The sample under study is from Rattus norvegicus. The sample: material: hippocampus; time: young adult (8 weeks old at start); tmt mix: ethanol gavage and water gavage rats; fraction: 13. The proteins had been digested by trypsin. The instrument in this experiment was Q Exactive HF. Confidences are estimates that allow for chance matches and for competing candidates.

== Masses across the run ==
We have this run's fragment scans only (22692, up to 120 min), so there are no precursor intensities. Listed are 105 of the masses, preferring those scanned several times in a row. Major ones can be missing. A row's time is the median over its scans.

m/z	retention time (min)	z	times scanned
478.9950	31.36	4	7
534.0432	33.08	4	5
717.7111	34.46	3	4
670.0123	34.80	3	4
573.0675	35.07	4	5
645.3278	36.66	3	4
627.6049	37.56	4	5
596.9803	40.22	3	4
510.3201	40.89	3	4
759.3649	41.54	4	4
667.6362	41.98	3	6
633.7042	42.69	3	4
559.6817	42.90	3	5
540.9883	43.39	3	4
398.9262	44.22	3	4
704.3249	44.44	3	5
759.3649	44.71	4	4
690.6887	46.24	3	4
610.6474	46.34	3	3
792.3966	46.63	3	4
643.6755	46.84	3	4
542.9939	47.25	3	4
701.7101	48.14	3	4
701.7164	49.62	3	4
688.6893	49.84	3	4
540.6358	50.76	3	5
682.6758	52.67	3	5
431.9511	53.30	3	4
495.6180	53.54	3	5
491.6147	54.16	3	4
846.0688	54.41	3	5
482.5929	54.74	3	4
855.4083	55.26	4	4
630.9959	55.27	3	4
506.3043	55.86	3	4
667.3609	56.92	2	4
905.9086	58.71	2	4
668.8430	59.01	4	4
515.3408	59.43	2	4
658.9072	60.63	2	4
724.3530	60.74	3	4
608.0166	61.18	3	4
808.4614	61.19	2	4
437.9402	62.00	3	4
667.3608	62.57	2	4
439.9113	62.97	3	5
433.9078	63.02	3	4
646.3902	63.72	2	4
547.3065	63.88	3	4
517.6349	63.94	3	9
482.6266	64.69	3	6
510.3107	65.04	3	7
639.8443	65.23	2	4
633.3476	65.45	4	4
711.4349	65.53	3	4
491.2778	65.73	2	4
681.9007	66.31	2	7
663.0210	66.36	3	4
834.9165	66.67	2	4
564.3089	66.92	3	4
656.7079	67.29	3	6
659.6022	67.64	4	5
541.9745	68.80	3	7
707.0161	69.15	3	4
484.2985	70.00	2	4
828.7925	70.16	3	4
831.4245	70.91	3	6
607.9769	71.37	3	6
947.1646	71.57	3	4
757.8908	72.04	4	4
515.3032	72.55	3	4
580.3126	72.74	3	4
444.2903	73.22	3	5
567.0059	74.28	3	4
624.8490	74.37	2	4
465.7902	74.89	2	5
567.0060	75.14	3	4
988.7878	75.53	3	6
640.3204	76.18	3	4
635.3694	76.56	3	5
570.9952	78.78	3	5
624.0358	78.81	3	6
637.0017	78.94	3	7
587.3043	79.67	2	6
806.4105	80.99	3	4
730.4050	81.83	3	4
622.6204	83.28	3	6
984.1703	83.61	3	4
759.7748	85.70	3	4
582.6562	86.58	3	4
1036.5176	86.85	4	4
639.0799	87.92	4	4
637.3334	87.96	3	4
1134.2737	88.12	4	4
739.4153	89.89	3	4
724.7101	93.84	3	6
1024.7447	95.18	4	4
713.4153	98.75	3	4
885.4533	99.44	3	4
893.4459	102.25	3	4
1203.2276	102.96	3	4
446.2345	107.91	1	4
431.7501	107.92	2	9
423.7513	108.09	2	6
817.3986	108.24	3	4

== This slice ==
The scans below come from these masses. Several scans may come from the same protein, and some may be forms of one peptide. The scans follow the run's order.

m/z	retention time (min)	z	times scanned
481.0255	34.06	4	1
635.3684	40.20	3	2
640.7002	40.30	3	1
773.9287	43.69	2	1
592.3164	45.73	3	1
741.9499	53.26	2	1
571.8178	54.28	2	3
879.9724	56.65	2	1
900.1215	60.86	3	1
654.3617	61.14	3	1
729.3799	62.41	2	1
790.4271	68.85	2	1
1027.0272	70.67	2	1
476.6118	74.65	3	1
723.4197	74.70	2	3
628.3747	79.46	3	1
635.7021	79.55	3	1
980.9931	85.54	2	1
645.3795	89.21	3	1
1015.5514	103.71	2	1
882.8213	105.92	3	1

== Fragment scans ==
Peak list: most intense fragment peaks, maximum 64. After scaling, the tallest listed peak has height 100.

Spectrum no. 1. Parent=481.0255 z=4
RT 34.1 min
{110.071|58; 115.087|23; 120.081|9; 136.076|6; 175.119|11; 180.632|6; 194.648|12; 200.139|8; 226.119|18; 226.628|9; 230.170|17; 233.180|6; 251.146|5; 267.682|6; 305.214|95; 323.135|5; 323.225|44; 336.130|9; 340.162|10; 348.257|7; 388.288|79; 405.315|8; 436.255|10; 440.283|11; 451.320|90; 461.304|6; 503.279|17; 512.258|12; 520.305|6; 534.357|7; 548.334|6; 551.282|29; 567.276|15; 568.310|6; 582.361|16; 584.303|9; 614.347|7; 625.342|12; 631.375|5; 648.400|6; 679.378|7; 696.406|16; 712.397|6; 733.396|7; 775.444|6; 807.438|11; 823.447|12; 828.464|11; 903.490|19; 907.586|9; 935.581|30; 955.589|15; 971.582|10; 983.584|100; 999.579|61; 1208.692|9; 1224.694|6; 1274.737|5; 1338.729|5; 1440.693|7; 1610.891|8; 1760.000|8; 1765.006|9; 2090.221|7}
Marked peaks: y1 at 451.320, y2 at 582.361, y3 at 696.406, b1 at 436.255, b2 at 551.282, b3 at 983.584, b5 at 1224.694, b6 at 1338.729, y3-NH3 at 679.378, y4-NH3 at 807.438, a3 at 955.589, cleaved tag at 305.214
Call: [TMTpro]-MDK[TMTpro]P[Oxidation]QNMK[TMTpro] isolated at M+1, about even; [TMTpro]-M[Oxidation]DK[TMTpro]PQNMK[TMTpro] isolated at M+1, less likely
The doubt is over which residue is modified.
From: Calcium-dependent secretion activator 1 (Cadps, Q62717)

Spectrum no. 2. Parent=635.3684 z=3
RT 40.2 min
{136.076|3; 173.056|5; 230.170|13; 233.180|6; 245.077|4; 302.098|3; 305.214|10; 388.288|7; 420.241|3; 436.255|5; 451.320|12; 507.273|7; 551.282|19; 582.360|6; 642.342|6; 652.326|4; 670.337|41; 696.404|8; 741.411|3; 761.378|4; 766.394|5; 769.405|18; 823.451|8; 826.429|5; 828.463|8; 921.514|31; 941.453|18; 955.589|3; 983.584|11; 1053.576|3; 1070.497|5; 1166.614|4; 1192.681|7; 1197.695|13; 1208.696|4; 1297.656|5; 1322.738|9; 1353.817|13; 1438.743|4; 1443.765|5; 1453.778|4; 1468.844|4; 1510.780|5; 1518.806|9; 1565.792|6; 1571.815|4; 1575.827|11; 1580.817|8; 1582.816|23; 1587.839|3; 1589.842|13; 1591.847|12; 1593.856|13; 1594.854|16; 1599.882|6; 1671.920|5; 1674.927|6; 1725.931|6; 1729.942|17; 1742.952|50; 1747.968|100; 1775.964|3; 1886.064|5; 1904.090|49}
Marked peaks: y1 at 451.320, y2 at 582.360, y3 at 696.404, y5 at 921.514, y6 at 1353.817, y7 at 1468.844, b1 at 436.255, b2 at 551.282, b3 at 983.584, b5 at 1208.696, b6 at 1322.738, b7 at 1453.778, a3 at 955.589, prec at 1904.090, cleaved tag at 305.214
Call: [TMTpro]-MDK[TMTpro]PQNMK[TMTpro], almost certain
From: Calcium-dependent secretion activator 1 (Cadps, Q62717)

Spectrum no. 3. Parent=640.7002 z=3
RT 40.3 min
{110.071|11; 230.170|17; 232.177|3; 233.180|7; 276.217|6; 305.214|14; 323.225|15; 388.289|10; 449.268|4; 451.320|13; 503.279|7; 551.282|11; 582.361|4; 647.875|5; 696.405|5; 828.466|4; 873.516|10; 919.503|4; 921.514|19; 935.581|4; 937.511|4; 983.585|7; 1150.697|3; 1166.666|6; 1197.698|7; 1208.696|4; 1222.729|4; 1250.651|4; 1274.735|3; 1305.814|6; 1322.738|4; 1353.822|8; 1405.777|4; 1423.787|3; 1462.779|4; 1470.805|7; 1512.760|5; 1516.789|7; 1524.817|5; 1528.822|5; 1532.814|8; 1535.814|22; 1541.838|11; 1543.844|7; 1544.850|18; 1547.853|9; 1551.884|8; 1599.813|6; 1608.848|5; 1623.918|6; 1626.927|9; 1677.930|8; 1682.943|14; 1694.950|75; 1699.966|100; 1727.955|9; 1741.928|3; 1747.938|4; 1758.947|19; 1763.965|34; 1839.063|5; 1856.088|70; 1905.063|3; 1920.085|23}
Against scan 2, this peptide measures about 16.00 Da heavier. The peaks in common include scan 2's b2, b3, b5, b6 and y1. Shifted by that mass: scan 2's y5 to 937.511.
Marked peaks: y1 at 451.320, y5 at 937.511, b2 at 551.282, b3 at 983.585, b5 at 1208.696, b6 at 1322.738, y5-CH4SO at 873.516, y6-CH4SO at 1305.814, b7-CH4SO at 1405.777, prec at 1920.085, cleaved tag at 305.214
Call: [TMTpro]-MDK[TMTpro]PQNM[Oxidation]K[TMTpro], highly likely
From: Calcium-dependent secretion activator 1 (Cadps, Q62717)

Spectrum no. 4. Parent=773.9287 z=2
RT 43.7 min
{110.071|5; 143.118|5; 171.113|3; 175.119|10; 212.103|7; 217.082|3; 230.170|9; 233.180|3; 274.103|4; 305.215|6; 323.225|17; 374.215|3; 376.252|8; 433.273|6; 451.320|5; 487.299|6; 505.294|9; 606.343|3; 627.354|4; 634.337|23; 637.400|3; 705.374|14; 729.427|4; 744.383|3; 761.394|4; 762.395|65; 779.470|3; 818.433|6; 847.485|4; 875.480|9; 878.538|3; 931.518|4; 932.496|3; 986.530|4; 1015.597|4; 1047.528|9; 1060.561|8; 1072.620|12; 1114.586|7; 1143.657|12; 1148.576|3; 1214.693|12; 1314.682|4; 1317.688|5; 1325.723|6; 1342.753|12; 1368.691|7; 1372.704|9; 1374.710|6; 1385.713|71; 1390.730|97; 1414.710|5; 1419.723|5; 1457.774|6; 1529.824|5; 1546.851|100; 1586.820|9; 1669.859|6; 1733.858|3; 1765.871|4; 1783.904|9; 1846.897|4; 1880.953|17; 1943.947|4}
Marked peaks: y1 at 175.119, y4 at 374.215, y5 at 487.299, y7 at 729.427, y9 at 986.530, y10 at 1114.586, b1 at 433.273, b4 at 818.433, b5 at 931.518, b6 at 1060.561, prec at 1546.851, cleaved tag at 305.215
Call: [TMTpro]-QQQELELAGAR, highly likely
From: Rho/Rac guanine nucleotide exchange factor 18 (Arhgef18, A0A8I5ZLL3)

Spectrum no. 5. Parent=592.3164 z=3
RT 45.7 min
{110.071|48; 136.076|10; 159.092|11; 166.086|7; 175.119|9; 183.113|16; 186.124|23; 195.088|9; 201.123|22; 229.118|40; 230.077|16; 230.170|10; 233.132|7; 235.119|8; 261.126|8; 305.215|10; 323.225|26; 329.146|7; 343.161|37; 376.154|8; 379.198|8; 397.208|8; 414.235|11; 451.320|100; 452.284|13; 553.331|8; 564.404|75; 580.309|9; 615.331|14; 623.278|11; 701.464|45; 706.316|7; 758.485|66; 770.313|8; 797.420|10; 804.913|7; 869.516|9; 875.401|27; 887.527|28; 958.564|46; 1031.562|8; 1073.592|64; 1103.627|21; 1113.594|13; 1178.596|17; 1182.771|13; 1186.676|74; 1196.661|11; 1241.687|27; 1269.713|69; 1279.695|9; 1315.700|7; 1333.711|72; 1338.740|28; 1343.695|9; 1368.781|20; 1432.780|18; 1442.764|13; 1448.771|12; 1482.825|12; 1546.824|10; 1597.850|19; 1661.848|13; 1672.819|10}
Marked peaks: y1 at 451.320, y2 at 564.404, y3 at 701.464, y4 at 758.485, y5 at 887.527, y6 at 958.564, y7 at 1073.592, y8 at 1186.676, y9 at 1333.711, y10 at 1432.780, y11 at 1546.824, y12 at 1661.848, b2 at 229.118, b3 at 343.161, y5-H2O at 869.516, y9-CH4SO at 1269.713, y9-H2O at 1315.700, y10-CH4SO at 1368.781, y11-CH4SO at 1482.825, y12-CH4SO at 1597.850, a2 at 201.123, internal GH at 195.088, internal DN at 230.077, internal M[Oxidation]L-CO at 233.132, internal M[Oxidation]L at 261.126, internal DNV at 329.146, internal M[Oxidation]LD at 376.154, immonium H at 110.071, cleaved tag at 305.215
Call: LDNVM[Oxidation]LDAEGHIK[TMTpro], almost certain
From: Protein kinase C gamma type (Prkcg, P63319)

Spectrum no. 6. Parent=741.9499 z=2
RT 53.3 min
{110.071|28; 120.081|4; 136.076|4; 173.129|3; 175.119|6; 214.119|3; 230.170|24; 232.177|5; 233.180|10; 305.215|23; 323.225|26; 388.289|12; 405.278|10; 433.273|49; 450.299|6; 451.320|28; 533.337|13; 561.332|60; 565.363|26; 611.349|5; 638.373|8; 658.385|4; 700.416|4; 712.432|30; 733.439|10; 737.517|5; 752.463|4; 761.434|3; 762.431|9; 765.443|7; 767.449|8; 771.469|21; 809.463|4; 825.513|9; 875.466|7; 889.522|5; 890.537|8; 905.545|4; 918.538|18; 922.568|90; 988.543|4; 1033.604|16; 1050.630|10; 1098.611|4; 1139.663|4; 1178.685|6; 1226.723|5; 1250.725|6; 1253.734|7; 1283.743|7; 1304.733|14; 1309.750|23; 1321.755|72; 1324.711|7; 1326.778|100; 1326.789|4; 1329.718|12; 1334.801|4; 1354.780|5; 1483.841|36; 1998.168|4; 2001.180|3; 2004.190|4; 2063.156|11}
Marked peaks: y1 at 451.320, y2 at 565.363, y3 at 712.432, y4 at 825.513, y5 at 922.568, y6 at 1050.630, b1 at 433.273, b2 at 561.332, b3 at 658.385, b4 at 771.469, b5 at 918.538, y5-NH3 at 905.545, y6-NH3 at 1033.604, a1 at 405.278, a2 at 533.337, a5 at 890.537, prec-NH3²⁺ at 733.439, immonium F at 120.081, cleaved tag at 305.215
Call: [TMTpro]-QQPLFNK[TMTpro], almost certain
From: Rho/Rac guanine nucleotide exchange factor 18 (Arhgef18, A0A8I5ZLL3)

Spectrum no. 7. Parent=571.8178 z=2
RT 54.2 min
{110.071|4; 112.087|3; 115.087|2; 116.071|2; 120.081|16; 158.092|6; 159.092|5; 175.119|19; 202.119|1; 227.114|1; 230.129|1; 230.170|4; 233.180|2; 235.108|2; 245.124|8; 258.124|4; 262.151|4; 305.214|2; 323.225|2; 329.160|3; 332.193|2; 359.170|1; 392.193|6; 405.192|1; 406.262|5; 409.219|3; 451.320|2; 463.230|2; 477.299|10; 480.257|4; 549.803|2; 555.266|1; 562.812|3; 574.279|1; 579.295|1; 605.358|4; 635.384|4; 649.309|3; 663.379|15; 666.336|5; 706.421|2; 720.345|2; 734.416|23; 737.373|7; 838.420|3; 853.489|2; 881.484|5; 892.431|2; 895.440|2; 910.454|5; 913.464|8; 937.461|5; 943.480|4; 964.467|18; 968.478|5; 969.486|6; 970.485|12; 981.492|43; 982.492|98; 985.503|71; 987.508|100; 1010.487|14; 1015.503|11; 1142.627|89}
Marked peaks: y1 at 175.119, y2 at 262.151, y3 at 409.219, y4 at 480.257, y5 at 666.336, y6 at 737.373, b1 at 406.262, b2 at 477.299, b3 at 663.379, b4 at 734.416, b5 at 881.484, y1-NH3 at 158.092, y2-NH3 at 245.124, y3-NH3 at 392.193, y4-NH3 at 463.230, y5-NH3 at 649.309, y6-NH3 at 720.345, a3 at 635.384, a4 at 706.421, a5 at 853.489, prec-H2O²⁺ at 562.812, prec at 1142.627, internal AWA at 329.160, internal WAF at 405.192, immonium R-NH3 at 112.087, immonium F at 120.081, immonium W at 159.092, cleaved tag at 305.214
Call: [TMTpro]-TAWAFSR, almost certain
From: Lactoylglutathione lyase (Glo1, Q6P7Q4)

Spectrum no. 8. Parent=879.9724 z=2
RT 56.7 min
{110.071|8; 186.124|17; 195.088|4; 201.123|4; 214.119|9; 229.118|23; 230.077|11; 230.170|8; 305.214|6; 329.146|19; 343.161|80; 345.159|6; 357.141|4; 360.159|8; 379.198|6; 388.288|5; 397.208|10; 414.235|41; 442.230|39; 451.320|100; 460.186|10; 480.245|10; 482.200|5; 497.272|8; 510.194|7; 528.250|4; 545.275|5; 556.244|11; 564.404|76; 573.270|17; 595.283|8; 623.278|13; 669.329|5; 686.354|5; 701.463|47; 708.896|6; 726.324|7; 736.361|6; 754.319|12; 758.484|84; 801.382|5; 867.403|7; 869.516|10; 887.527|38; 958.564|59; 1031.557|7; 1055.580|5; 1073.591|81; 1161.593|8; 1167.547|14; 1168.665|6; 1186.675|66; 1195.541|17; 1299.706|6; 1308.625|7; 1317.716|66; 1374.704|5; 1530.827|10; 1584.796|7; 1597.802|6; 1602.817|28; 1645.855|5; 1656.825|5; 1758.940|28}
Relative to scan 5, this peptide measures about 16.00 Da lighter. The peaks in common include scan 5's y1, y2, y3, y4, y5, y6, y7 and y8. Shifted by that mass: that scan's y9 to 1317.716, y11 to 1530.827, y12 to 1645.855.
Marked peaks: y1 at 451.320, y2 at 564.404, y3 at 701.463, y4 at 758.484, y5 at 887.527, y6 at 958.564, y7 at 1073.591, y8 at 1186.675, y9 at 1317.716, y10²⁺ at 708.896, y11 at 1530.827, y12 at 1645.855, b2 at 229.118, b3 at 343.161, b4 at 442.230, b5 at 573.270, b6 at 686.354, b7 at 801.382, b11 at 1195.541, b12 at 1308.625, y5-H2O at 869.516, y7-H2O at 1055.580, y8-H2O at 1168.665, y9-H2O at 1299.706, b5-NH3 at 556.244, b6-NH3 at 669.329, a2 at 201.123, a4 at 414.235, a5 at 545.275, a11 at 1167.547, prec at 1758.940, internal NV-CO at 186.124, internal GH at 195.088, internal NV at 214.119, internal DN at 230.077, internal DNV at 329.146, internal NVM at 345.159, internal MLD at 360.159, internal DNVM at 460.186, immonium H at 110.071, cleaved tag at 305.214
Call: LDNVMLDAEGHIK[TMTpro], almost certain
From: Protein kinase C gamma type (Prkcg, P63319)

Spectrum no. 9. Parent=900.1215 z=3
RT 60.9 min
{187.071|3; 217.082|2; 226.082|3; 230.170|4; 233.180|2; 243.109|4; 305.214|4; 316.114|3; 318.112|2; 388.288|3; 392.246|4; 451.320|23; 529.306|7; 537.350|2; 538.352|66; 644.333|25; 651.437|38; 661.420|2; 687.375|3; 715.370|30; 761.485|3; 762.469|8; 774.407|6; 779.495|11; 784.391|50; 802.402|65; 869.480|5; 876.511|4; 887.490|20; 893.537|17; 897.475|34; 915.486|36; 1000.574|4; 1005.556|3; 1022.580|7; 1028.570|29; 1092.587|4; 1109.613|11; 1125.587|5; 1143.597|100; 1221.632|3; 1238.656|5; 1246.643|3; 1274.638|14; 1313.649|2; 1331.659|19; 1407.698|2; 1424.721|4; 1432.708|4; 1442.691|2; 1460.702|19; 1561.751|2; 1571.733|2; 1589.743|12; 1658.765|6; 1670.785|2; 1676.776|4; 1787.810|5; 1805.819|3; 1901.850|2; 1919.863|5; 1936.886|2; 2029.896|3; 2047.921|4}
Marked peaks: y1 at 451.320, y2 at 538.352, y3 at 651.437, y4 at 779.495, y5 at 893.537, y6 at 1022.580, y7 at 1109.613, y8 at 1238.656, y10 at 1424.721, y12 at 1670.785, b1 at 392.246, b2 at 529.306, b3 at 644.333, b4 at 715.370, b5 at 802.402, b6 at 915.486, b7 at 1028.570, b8 at 1143.597, b9 at 1274.638, b10 at 1331.659, b11 at 1460.702, b12 at 1589.743, b13 at 1676.776, b14 at 1805.819, b15 at 1919.863, b16 at 2047.921, y4-H2O at 761.485, y4-NH3 at 762.469, y5-NH3 at 876.511, y6-NH3 at 1005.556, y7-NH3 at 1092.587, y8-NH3 at 1221.632, y10-NH3 at 1407.698, b5-H2O at 784.391, b6-H2O at 897.475, b8-H2O at 1125.587, b10-H2O at 1313.649, b11-H2O at 1442.691, b12-H2O at 1571.733, b13-H2O at 1658.765, b14-H2O at 1787.810, b15-H2O at 1901.850, b16-H2O at 2029.896, a4 at 687.375, a5 at 774.407, a6 at 887.490, a7 at 1000.574, a9 at 1246.643, a11 at 1432.708, a12 at 1561.751, internal N[Deamidated]A at 187.071, internal ES at 217.082, internal NQ at 243.109, internal GEE at 316.114, internal MGE at 318.112, cleaved tag at 305.214
Call: [TMTpro]-SHN[Deamidated]ASIIDMGEESENQLSK[TMTpro], almost certain
From: Calcium-dependent secretion activator 1 (Cadps, Q62717)

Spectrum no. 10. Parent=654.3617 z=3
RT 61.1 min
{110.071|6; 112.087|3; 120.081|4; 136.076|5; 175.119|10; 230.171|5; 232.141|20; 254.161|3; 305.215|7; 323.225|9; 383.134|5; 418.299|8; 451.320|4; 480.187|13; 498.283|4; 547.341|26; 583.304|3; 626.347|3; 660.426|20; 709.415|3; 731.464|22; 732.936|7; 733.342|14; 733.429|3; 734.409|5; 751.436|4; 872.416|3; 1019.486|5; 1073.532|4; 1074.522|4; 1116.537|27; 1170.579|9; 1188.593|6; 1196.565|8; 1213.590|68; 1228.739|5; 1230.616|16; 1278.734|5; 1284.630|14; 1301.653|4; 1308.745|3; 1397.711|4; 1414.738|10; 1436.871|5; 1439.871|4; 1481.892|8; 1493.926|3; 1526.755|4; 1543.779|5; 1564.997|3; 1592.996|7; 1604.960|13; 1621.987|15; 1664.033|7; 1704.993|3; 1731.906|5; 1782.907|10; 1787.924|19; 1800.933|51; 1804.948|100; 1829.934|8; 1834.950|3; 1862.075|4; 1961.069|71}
Marked peaks: y1 at 175.119, y2 at 232.141, y3 at 383.134, y4 at 480.187, y6 at 733.342, y10 at 1230.616, y11 at 1301.653, y12 at 1414.738, y13 at 1543.779, b1 at 418.299, b2 at 547.341, b3 at 660.426, b4 at 731.464, b8 at 1228.739, b10 at 1481.892, y7-NH3 at 872.416, y8-NH3 at 1019.486, y9-NH3 at 1116.537, y10-NH3 at 1213.590, y11-NH3 at 1284.630, y12-NH3 at 1397.711, y13-NH3 at 1526.755, b10-NH3²⁺ at 732.936, prec at 1961.069, internal RP at 254.161, internal PPFR at 498.283, internal PPFRPR at 751.436, immonium R-NH3 at 112.087, immonium F at 120.081, cleaved tag at 305.215
Call: [TMTpro]-LEIAPPFRPRPC[Trioxidation]GR, highly likely
From: Protein kinase C gamma type (Prkcg, P63319)

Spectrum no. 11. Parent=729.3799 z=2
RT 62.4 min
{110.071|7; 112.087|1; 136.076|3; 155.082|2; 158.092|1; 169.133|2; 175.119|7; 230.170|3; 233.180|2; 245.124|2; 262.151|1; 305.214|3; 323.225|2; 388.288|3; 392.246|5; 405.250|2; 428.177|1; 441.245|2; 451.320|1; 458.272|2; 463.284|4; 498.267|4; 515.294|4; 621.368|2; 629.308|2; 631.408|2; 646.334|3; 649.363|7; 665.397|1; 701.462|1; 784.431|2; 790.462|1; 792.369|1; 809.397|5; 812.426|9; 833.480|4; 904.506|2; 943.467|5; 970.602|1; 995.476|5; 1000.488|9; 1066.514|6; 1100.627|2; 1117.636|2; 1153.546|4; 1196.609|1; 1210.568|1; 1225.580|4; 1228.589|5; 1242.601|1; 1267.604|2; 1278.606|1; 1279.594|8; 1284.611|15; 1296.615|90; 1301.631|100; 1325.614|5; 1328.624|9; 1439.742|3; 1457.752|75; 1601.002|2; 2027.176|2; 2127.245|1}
Marked peaks: y1 at 175.119, y2 at 262.151, y4 at 458.272, y5 at 515.294, y6 at 646.334, y7 at 809.397, y8 at 995.476, y9 at 1066.514, b1 at 392.246, b2 at 463.284, b3 at 649.363, b4 at 812.426, b5 at 943.467, b6 at 1000.488, b8 at 1196.609, y1-NH3 at 158.092, y2-NH3 at 245.124, y4-NH3 at 441.245, y5-NH3 at 498.267, y6-NH3 at 629.308, y7-NH3 at 792.369, a3 at 621.368, a4 at 784.431, prec at 1457.752, immonium R-NH3 at 112.087, immonium Y at 136.076, cleaved tag at 305.214
Call: [TMTpro]-SAWYMGPVSR, almost certain
From: Crk-like protein (Crkl, Q5U2U2)

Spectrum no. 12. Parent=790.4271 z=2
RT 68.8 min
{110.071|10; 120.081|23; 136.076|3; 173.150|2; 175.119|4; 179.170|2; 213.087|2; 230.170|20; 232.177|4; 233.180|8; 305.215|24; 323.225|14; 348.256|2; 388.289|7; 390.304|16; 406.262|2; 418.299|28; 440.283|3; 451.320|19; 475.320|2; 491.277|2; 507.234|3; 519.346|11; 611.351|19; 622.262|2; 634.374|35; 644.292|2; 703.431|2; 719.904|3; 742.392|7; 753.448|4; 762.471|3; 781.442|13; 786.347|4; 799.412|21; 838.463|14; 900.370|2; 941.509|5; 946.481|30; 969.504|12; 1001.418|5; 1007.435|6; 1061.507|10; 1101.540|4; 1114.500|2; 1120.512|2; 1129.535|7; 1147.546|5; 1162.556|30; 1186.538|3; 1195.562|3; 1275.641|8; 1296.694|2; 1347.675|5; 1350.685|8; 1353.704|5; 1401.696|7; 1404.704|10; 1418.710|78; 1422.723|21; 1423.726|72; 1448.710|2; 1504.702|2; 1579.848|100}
Marked peaks: y1 at 451.320, y2 at 611.351, y3 at 742.392, y4 at 799.412, y5 at 946.481, y6 at 1061.507, y7 at 1162.556, b1 at 418.299, b2 at 519.346, b3 at 634.374, b4 at 781.442, b5 at 838.463, b6 at 969.504, b7 at 1129.535, a1 at 390.304, a4 at 753.448, a6 at 941.509, a7 at 1101.540, prec at 1579.848, immonium F at 120.081, cleaved tag at 305.215
Call: [TMTpro]-ITDFGMC[Carbamidomethyl]K[TMTpro], almost certain
From: Protein kinase C gamma type (Prkcg, P63319)

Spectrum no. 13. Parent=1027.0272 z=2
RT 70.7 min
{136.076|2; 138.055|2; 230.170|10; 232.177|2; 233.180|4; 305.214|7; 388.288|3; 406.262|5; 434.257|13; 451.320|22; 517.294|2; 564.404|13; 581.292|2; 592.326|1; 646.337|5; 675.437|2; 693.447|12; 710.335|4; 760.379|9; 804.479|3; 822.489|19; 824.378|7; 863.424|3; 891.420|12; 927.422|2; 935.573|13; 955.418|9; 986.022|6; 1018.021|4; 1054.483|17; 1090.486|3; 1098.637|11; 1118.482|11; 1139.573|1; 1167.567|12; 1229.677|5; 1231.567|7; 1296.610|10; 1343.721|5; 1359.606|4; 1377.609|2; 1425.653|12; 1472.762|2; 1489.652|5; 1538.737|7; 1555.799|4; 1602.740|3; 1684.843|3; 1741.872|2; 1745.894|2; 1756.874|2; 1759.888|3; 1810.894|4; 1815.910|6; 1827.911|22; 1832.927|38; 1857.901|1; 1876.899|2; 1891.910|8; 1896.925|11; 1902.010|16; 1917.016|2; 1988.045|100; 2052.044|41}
Marked peaks: y1 at 451.320, y2 at 564.404, y3 at 693.447, y4 at 822.489, y5 at 935.573, y6 at 1098.637, y7 at 1229.677, y8 at 1343.721, y9 at 1472.762, b1 at 434.257, b2 at 581.292, b3 at 710.335, b4 at 824.378, b5 at 955.418, b6 at 1118.482, b7 at 1231.567, b9 at 1489.652, b10 at 1602.740, y3-H2O at 675.437, y4-H2O at 804.479, y10-CH4SO at 1555.799, b2-CH4SO at 517.294, b3-CH4SO at 646.337, b4-CH4SO at 760.379, b5-CH4SO at 891.420, b6-CH4SO at 1054.483, b7-CH4SO at 1167.567, b8-CH4SO at 1296.610, b9-CH4SO at 1425.653, b10-CH4SO at 1538.737, a1 at 406.262, a5 at 927.422, a6 at 1090.486, prec-H2O²⁺ at 1018.021, immonium Y at 136.076, cleaved tag at 305.214
Call: [TMTpro]-EM[Oxidation]ENMYIEELK[TMTpro], almost certain
From: Calcium-dependent secretion activator 1 (Cadps, Q62717)

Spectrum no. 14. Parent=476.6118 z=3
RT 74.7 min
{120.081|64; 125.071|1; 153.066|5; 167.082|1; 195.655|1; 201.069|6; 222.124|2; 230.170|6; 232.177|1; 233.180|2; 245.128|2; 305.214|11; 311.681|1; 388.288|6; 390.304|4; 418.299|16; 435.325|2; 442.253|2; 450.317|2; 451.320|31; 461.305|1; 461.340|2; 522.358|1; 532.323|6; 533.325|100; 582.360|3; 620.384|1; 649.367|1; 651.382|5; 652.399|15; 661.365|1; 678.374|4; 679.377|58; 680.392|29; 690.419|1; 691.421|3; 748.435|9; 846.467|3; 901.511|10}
Marked peaks: y1 at 451.320, y2 at 582.360, y3 at 651.382, y4 at 748.435, b1 at 418.299, b2 at 533.325, b3 at 680.392, b5 at 846.467, a1 at 390.304, a3 at 652.399, internal PS[Dehydrated] at 167.082, internal S[Dehydrated]M at 201.069, internal FP at 245.128, immonium F at 120.081, cleaved tag at 305.214
Call: [TMTpro]-LDFPS[Dehydrated]MK[TMTpro], highly likely
From: Lactoylglutathione lyase (Glo1, Q6P7Q4)

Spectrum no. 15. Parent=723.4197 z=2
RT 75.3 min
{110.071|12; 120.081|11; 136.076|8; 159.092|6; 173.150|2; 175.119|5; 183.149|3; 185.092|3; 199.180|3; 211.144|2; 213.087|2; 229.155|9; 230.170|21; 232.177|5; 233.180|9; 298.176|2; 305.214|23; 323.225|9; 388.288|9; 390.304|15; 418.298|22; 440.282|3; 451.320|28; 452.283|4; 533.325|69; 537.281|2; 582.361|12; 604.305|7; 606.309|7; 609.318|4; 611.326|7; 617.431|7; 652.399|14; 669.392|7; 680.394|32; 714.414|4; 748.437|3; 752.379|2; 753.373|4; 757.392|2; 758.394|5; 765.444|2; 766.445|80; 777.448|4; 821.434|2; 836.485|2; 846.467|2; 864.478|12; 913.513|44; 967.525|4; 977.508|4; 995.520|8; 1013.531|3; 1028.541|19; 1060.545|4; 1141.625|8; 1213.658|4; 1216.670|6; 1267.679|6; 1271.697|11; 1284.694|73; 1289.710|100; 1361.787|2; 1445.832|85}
Compared with scan 14, this peptide measures about 18.01 Da heavier. Recurring here: that scan's b1, b2, b3, y1 and y2. Shifted by that mass: that scan's b5 to 864.478, y3 to 669.392, y4 to 766.445.
Marked peaks: y1 at 451.320, y2 at 582.361, y3 at 669.392, y4 at 766.445, y5 at 913.513, y6 at 1028.541, b1 at 418.298, b2 at 533.325, b3 at 680.394, b4 at 777.448, b5 at 864.478, b6 at 995.520, y4-H2O at 748.437, b5-H2O at 846.467, b6-H2O at 977.508, a1 at 390.304, a3 at 652.399, a5 at 836.485, a6 at 967.525, prec-H2O²⁺ at 714.414, prec at 1445.832, internal PS at 185.092, immonium F at 120.081, cleaved tag at 305.214
Call: [TMTpro]-LDFPSMK[TMTpro], almost certain
From: Lactoylglutathione lyase (Glo1, Q6P7Q4)

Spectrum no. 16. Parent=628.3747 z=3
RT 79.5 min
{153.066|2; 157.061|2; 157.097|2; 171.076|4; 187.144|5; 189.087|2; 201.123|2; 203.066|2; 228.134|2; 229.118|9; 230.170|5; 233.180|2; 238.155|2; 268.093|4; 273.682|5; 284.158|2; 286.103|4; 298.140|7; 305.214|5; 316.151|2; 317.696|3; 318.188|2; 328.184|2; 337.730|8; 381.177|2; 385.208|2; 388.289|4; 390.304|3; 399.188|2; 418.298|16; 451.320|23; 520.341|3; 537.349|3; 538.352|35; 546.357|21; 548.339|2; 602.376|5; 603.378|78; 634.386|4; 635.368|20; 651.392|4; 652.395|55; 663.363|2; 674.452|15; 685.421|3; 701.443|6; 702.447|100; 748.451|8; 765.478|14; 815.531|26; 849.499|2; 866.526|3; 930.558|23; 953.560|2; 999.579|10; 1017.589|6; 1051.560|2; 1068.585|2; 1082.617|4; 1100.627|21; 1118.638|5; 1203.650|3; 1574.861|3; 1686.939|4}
Marked peaks: y1 at 451.320, y2 at 538.352, y3 at 652.395, y4 at 765.478, y5 at 866.526, y6 at 953.560, y7 at 1068.585, b1 at 418.298, b2 at 546.357, b3 at 603.378, b4 at 702.447, b5 at 815.531, b6 at 930.558, b7 at 1017.589, b8 at 1118.638, y2-H2O at 520.341, y3-H2O at 634.386, y3-NH3 at 635.368, y3-H2O²⁺ at 317.696, y3-NH3²⁺ at 318.188, y4-NH3 at 748.451, y5-NH3 at 849.499, y7-NH3 at 1051.560, b4-NH3 at 685.421, b7-H2O at 999.579, b8-H2O at 1100.627, a1 at 390.304, a4 at 674.452, internal GV at 157.097, internal ST-H2O at 171.076, internal ST at 189.087, internal LD-CO at 201.123, internal DS at 203.066, internal LN at 228.134, internal LD at 229.118, internal LDS-H2O at 298.140, internal LDS at 316.151, internal VLD at 328.184, internal GVLD at 385.208, cleaved tag at 305.214
Call: [TMTpro]-LQGVLDSTLNSK[TMTpro], almost certain
From: Calcium-dependent secretion activator 1 (Cadps, Q62717)

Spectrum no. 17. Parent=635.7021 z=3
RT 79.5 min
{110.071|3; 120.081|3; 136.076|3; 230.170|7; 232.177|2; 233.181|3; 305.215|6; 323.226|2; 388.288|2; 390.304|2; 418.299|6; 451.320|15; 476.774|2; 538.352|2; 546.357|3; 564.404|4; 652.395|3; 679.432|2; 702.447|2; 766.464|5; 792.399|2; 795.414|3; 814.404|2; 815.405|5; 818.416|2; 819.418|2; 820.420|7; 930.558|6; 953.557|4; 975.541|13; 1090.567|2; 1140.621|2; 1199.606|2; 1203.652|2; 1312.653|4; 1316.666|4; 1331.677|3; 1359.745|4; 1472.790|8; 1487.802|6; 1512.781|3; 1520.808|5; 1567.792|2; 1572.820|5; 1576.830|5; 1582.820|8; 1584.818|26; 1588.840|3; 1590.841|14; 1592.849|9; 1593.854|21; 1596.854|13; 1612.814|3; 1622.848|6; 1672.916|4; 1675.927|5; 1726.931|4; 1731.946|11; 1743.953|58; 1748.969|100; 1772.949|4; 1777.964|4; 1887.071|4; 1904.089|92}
Marked peaks: y1 at 451.320, y2 at 538.352, y3 at 652.395, y6 at 953.557, y7 at 1090.567, y8 at 1203.652, y10 at 1359.745, y11 at 1487.802, b1 at 418.299, b2 at 546.357, b4 at 702.447, b8 at 1140.621, a1 at 390.304, cleaved tag at 305.215
Call: [TMTpro]-LQGVLDSTLNSK[TMTpro] and a sodium ion in place of a proton (+21.982 Da), position not fixed by the fragments, about even
From: Calcium-dependent secretion activator 1 (Cadps, Q62717), if the peptide is right

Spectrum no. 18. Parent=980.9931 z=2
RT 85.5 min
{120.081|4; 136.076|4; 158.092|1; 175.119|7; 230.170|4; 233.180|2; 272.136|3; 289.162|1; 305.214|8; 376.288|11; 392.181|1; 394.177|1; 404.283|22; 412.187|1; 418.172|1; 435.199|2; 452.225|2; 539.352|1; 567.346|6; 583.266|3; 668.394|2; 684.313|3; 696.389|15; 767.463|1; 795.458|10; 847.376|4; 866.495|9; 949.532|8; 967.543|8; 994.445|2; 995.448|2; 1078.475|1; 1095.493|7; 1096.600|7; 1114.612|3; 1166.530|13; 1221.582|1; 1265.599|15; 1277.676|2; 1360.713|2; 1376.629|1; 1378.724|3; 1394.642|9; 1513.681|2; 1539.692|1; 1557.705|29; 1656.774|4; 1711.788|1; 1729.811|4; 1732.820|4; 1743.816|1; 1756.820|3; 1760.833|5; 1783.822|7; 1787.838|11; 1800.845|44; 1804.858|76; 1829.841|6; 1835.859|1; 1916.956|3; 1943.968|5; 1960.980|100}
Marked peaks: y1 at 175.119, y2 at 289.162, y3 at 452.225, y4 at 583.266, y5 at 684.313, y6 at 847.376, y7 at 994.445, y8 at 1095.493, y9 at 1166.530, y10 at 1265.599, y11 at 1394.642, y12 at 1557.705, b1 at 404.283, b2 at 567.346, b3 at 696.389, b4 at 795.458, b5 at 866.495, b6 at 967.543, b7 at 1114.612, b8 at 1277.676, b9 at 1378.724, y1-NH3 at 158.092, y2-NH3 at 272.136, y3-NH3 at 435.199, y8-NH3 at 1078.475, y11-H2O at 1376.629, y12-H2O at 1539.692, b6-H2O at 949.532, b7-H2O at 1096.600, b9-H2O at 1360.713, a1 at 376.288, a2 at 539.352, a3 at 668.394, a4 at 767.463, prec at 1960.980, internal YEV at 392.181, internal TFY-H2O at 394.177, internal TFY at 412.187, immonium F at 120.081, immonium Y at 136.076, cleaved tag at 305.214, y7 13C at 995.448
Call: [TMTpro]-VYEVATFYTMYNR, almost certain
From: NADH dehydrogenase [ubiquinone] flavoprotein 2, mitochondrial (Ndufv2, P19234)

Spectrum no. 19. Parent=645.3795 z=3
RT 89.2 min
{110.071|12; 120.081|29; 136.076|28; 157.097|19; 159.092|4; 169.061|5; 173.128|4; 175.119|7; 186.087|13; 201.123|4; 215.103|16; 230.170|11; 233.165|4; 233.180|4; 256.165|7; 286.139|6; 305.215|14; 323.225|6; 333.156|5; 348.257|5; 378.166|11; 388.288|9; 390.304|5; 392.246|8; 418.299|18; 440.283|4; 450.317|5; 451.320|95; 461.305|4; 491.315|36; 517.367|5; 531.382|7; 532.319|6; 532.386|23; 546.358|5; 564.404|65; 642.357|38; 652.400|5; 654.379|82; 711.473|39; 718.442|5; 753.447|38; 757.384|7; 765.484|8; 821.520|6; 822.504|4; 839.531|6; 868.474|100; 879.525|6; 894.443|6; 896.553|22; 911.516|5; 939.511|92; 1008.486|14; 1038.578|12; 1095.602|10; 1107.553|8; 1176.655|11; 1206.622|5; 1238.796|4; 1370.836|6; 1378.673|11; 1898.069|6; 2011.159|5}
Marked peaks: y1 at 451.320, y2 at 564.404, y3 at 711.473, y4 at 839.531, y5 at 896.553, b1 at 392.246, b2 at 491.315, b3 at 654.379, b4 at 753.447, b5 at 868.474, b6 at 939.511, b7 at 1038.578, b8 at 1095.602, y4-H2O at 821.520, y4-NH3 at 822.504, y5-NH3 at 879.525, a6 at 911.516, internal VG at 157.097, internal GQ at 186.087, internal VD at 215.103, internal VDA at 286.139, internal GQF at 333.156, internal YVD at 378.166, immonium F at 120.081, immonium Y at 136.076, cleaved tag at 305.215
Call: [TMTpro]-SVYVDAVGQFLK[TMTpro], almost certain
From: Centrosomal protein of 104 kDa (Cep104, D3Z8X7)

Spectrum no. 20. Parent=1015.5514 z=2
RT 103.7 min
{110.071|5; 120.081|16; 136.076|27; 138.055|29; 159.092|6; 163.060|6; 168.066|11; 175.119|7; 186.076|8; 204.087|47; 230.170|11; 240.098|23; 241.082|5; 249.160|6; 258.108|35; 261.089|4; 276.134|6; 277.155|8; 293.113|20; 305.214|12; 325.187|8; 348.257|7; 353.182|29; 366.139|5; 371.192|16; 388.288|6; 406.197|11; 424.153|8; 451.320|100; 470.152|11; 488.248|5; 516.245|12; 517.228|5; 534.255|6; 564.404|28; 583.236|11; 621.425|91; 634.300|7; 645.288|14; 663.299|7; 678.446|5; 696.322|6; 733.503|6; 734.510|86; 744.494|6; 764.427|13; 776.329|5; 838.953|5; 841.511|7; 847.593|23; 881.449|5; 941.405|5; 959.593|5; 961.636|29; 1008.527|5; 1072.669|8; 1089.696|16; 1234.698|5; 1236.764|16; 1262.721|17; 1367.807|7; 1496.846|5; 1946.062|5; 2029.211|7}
Marked peaks: y1 at 451.320, y2 at 564.404, y3 at 621.425, y4 at 734.510, y5 at 847.593, y6 at 961.636, y7 at 1089.696, y8 at 1236.764, y9 at 1367.807, y10 at 1496.846, b2 at 258.108, b3 at 371.192, b4 at 534.255, b5 at 663.299, b7 at 941.405, y7-NH3 at 1072.669, b2-H2O at 240.098, b2-NH3 at 241.082, b3-H2O at 353.182, b4-H2O at 516.245, b4-NH3 at 517.228, b5-H2O at 645.288, b6-H2O at 776.329, internal LY-CO at 249.160, internal EM at 261.089, internal FQ at 276.134, internal LY at 277.155, internal YE at 293.113, internal LYE at 406.197, internal YEM at 424.153, immonium F at 120.081, immonium Y at 136.076, cleaved tag at 305.214
Call: EQLYEMFQNILGIK[TMTpro], almost certain
From: Calcium-dependent secretion activator 1 (Cadps, Q62717)

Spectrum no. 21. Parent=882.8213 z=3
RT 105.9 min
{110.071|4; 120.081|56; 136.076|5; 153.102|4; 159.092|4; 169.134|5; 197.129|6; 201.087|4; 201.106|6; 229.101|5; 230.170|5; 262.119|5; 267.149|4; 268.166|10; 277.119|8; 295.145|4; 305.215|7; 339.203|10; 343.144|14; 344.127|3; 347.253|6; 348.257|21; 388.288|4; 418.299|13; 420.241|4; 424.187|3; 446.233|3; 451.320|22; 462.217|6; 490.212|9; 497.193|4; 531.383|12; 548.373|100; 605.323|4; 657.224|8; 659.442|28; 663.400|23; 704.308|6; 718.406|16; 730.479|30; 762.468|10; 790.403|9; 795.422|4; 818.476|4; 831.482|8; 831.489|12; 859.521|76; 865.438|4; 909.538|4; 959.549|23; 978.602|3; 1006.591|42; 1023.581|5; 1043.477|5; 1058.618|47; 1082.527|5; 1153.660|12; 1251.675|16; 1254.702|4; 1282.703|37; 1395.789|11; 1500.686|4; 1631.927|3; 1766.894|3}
Marked peaks: y1 at 451.320, y2 at 548.373, y3 at 663.400, y4 at 762.468, y5 at 909.538, y6 at 1023.581, y8 at 1251.675, b1 at 418.299, b2 at 531.383, b3 at 659.442, b4 at 730.479, b5 at 859.521, b6 at 1006.591, b7 at 1153.660, b8 at 1282.703, b9 at 1395.789, a6 at 978.602, a8 at 1254.702, internal AE at 201.087, internal PM-CO at 201.106, internal PM at 229.101, internal NF at 262.119, internal FF-CO at 267.149, internal EF at 277.119, internal FF at 295.145, internal PMN at 343.144, internal EFF at 424.187, internal PMNF at 490.212, internal PMNFVD at 704.308, immonium F at 120.081, cleaved tag at 305.215
Call: [TMTpro]-LLQAEFFEIPMNFVDPK[TMTpro], almost certain
From: Tyrosine-protein phosphatase non-receptor type 5 (Ptpn5, P35234)

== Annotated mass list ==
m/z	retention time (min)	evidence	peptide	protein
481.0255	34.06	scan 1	[TMTpro]-MDK[TMTpro]P[Oxidation]QNMK[TMTpro] isolated at M+1 (site uncertain)	Cadps
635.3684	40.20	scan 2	[TMTpro]-MDK[TMTpro]PQNMK[TMTpro]	Cadps
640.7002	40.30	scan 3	[TMTpro]-MDK[TMTpro]PQNM[Oxidation]K[TMTpro]	Cadps
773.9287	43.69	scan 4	[TMTpro]-QQQELELAGAR	Arhgef18
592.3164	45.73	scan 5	LDNVM[Oxidation]LDAEGHIK[TMTpro]	Prkcg
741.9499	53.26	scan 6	[TMTpro]-QQPLFNK[TMTpro]	Arhgef18
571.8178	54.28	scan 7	[TMTpro]-TAWAFSR	Glo1
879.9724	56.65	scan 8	LDNVMLDAEGHIK[TMTpro]	Prkcg
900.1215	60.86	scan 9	[TMTpro]-SHN[Deamidated]ASIIDMGEESENQLSK[TMTpro]	Cadps
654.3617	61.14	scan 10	[TMTpro]-LEIAPPFRPRPC[Trioxidation]GR	Prkcg
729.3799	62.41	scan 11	[TMTpro]-SAWYMGPVSR	Crkl
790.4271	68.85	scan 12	[TMTpro]-ITDFGMC[Carbamidomethyl]K[TMTpro]	Prkcg
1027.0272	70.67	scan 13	[TMTpro]-EM[Oxidation]ENMYIEELK[TMTpro]	Cadps
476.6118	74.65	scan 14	[TMTpro]-LDFPS[Dehydrated]MK[TMTpro]	Glo1
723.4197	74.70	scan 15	[TMTpro]-LDFPSMK[TMTpro]	Glo1
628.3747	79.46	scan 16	[TMTpro]-LQGVLDSTLNSK[TMTpro]	Cadps
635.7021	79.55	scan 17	[TMTpro]-LQGVLDSTLNSK[TMTpro] and a sodium ion in place of a proton (+21.982 Da), position not fixed by the fragments (only a guess)	Cadps, if the peptide is right
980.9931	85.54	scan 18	[TMTpro]-VYEVATFYTMYNR	Ndufv2
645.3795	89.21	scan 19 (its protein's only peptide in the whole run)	[TMTpro]-SVYVDAVGQFLK[TMTpro]	Cep104 (rests on one peptide)
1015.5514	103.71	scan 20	EQLYEMFQNILGIK[TMTpro]	Cadps
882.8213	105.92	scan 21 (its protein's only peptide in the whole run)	[TMTpro]-LLQAEFFEIPMNFVDPK[TMTpro]	Ptpn5 (rests on one peptide)

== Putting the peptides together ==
- Scans 1, 2, 3, 9, 13, 16 and 20: 5 peptides of Calcium-dependent secretion activator 1 (Cadps, Q62717). These scans cover residues 269-282, 332-342, 371-389, 514-521 and 1238-1249 of its 1289 residues. Scan 17 may belong here too.
- Scans 4 and 6: 2 peptides of Rho/Rac guanine nucleotide exchange factor 18 (Arhgef18, A0A8I5ZLL3). These scans cover residues 1113-1123 and 1313-1319 of its 1402 residues.
- Scans 5, 8, 10 and 12: 3 peptides of Protein kinase C gamma type (Prkcg, P63319). These scans cover residues 483-503 and 625-638 of its 697 residues.
- Scans 7, 14 and 15: 2 peptides of Lactoylglutathione lyase (Glo1, Q6P7Q4). These scans cover residues 61-67 and 89-95 of its 184 residues.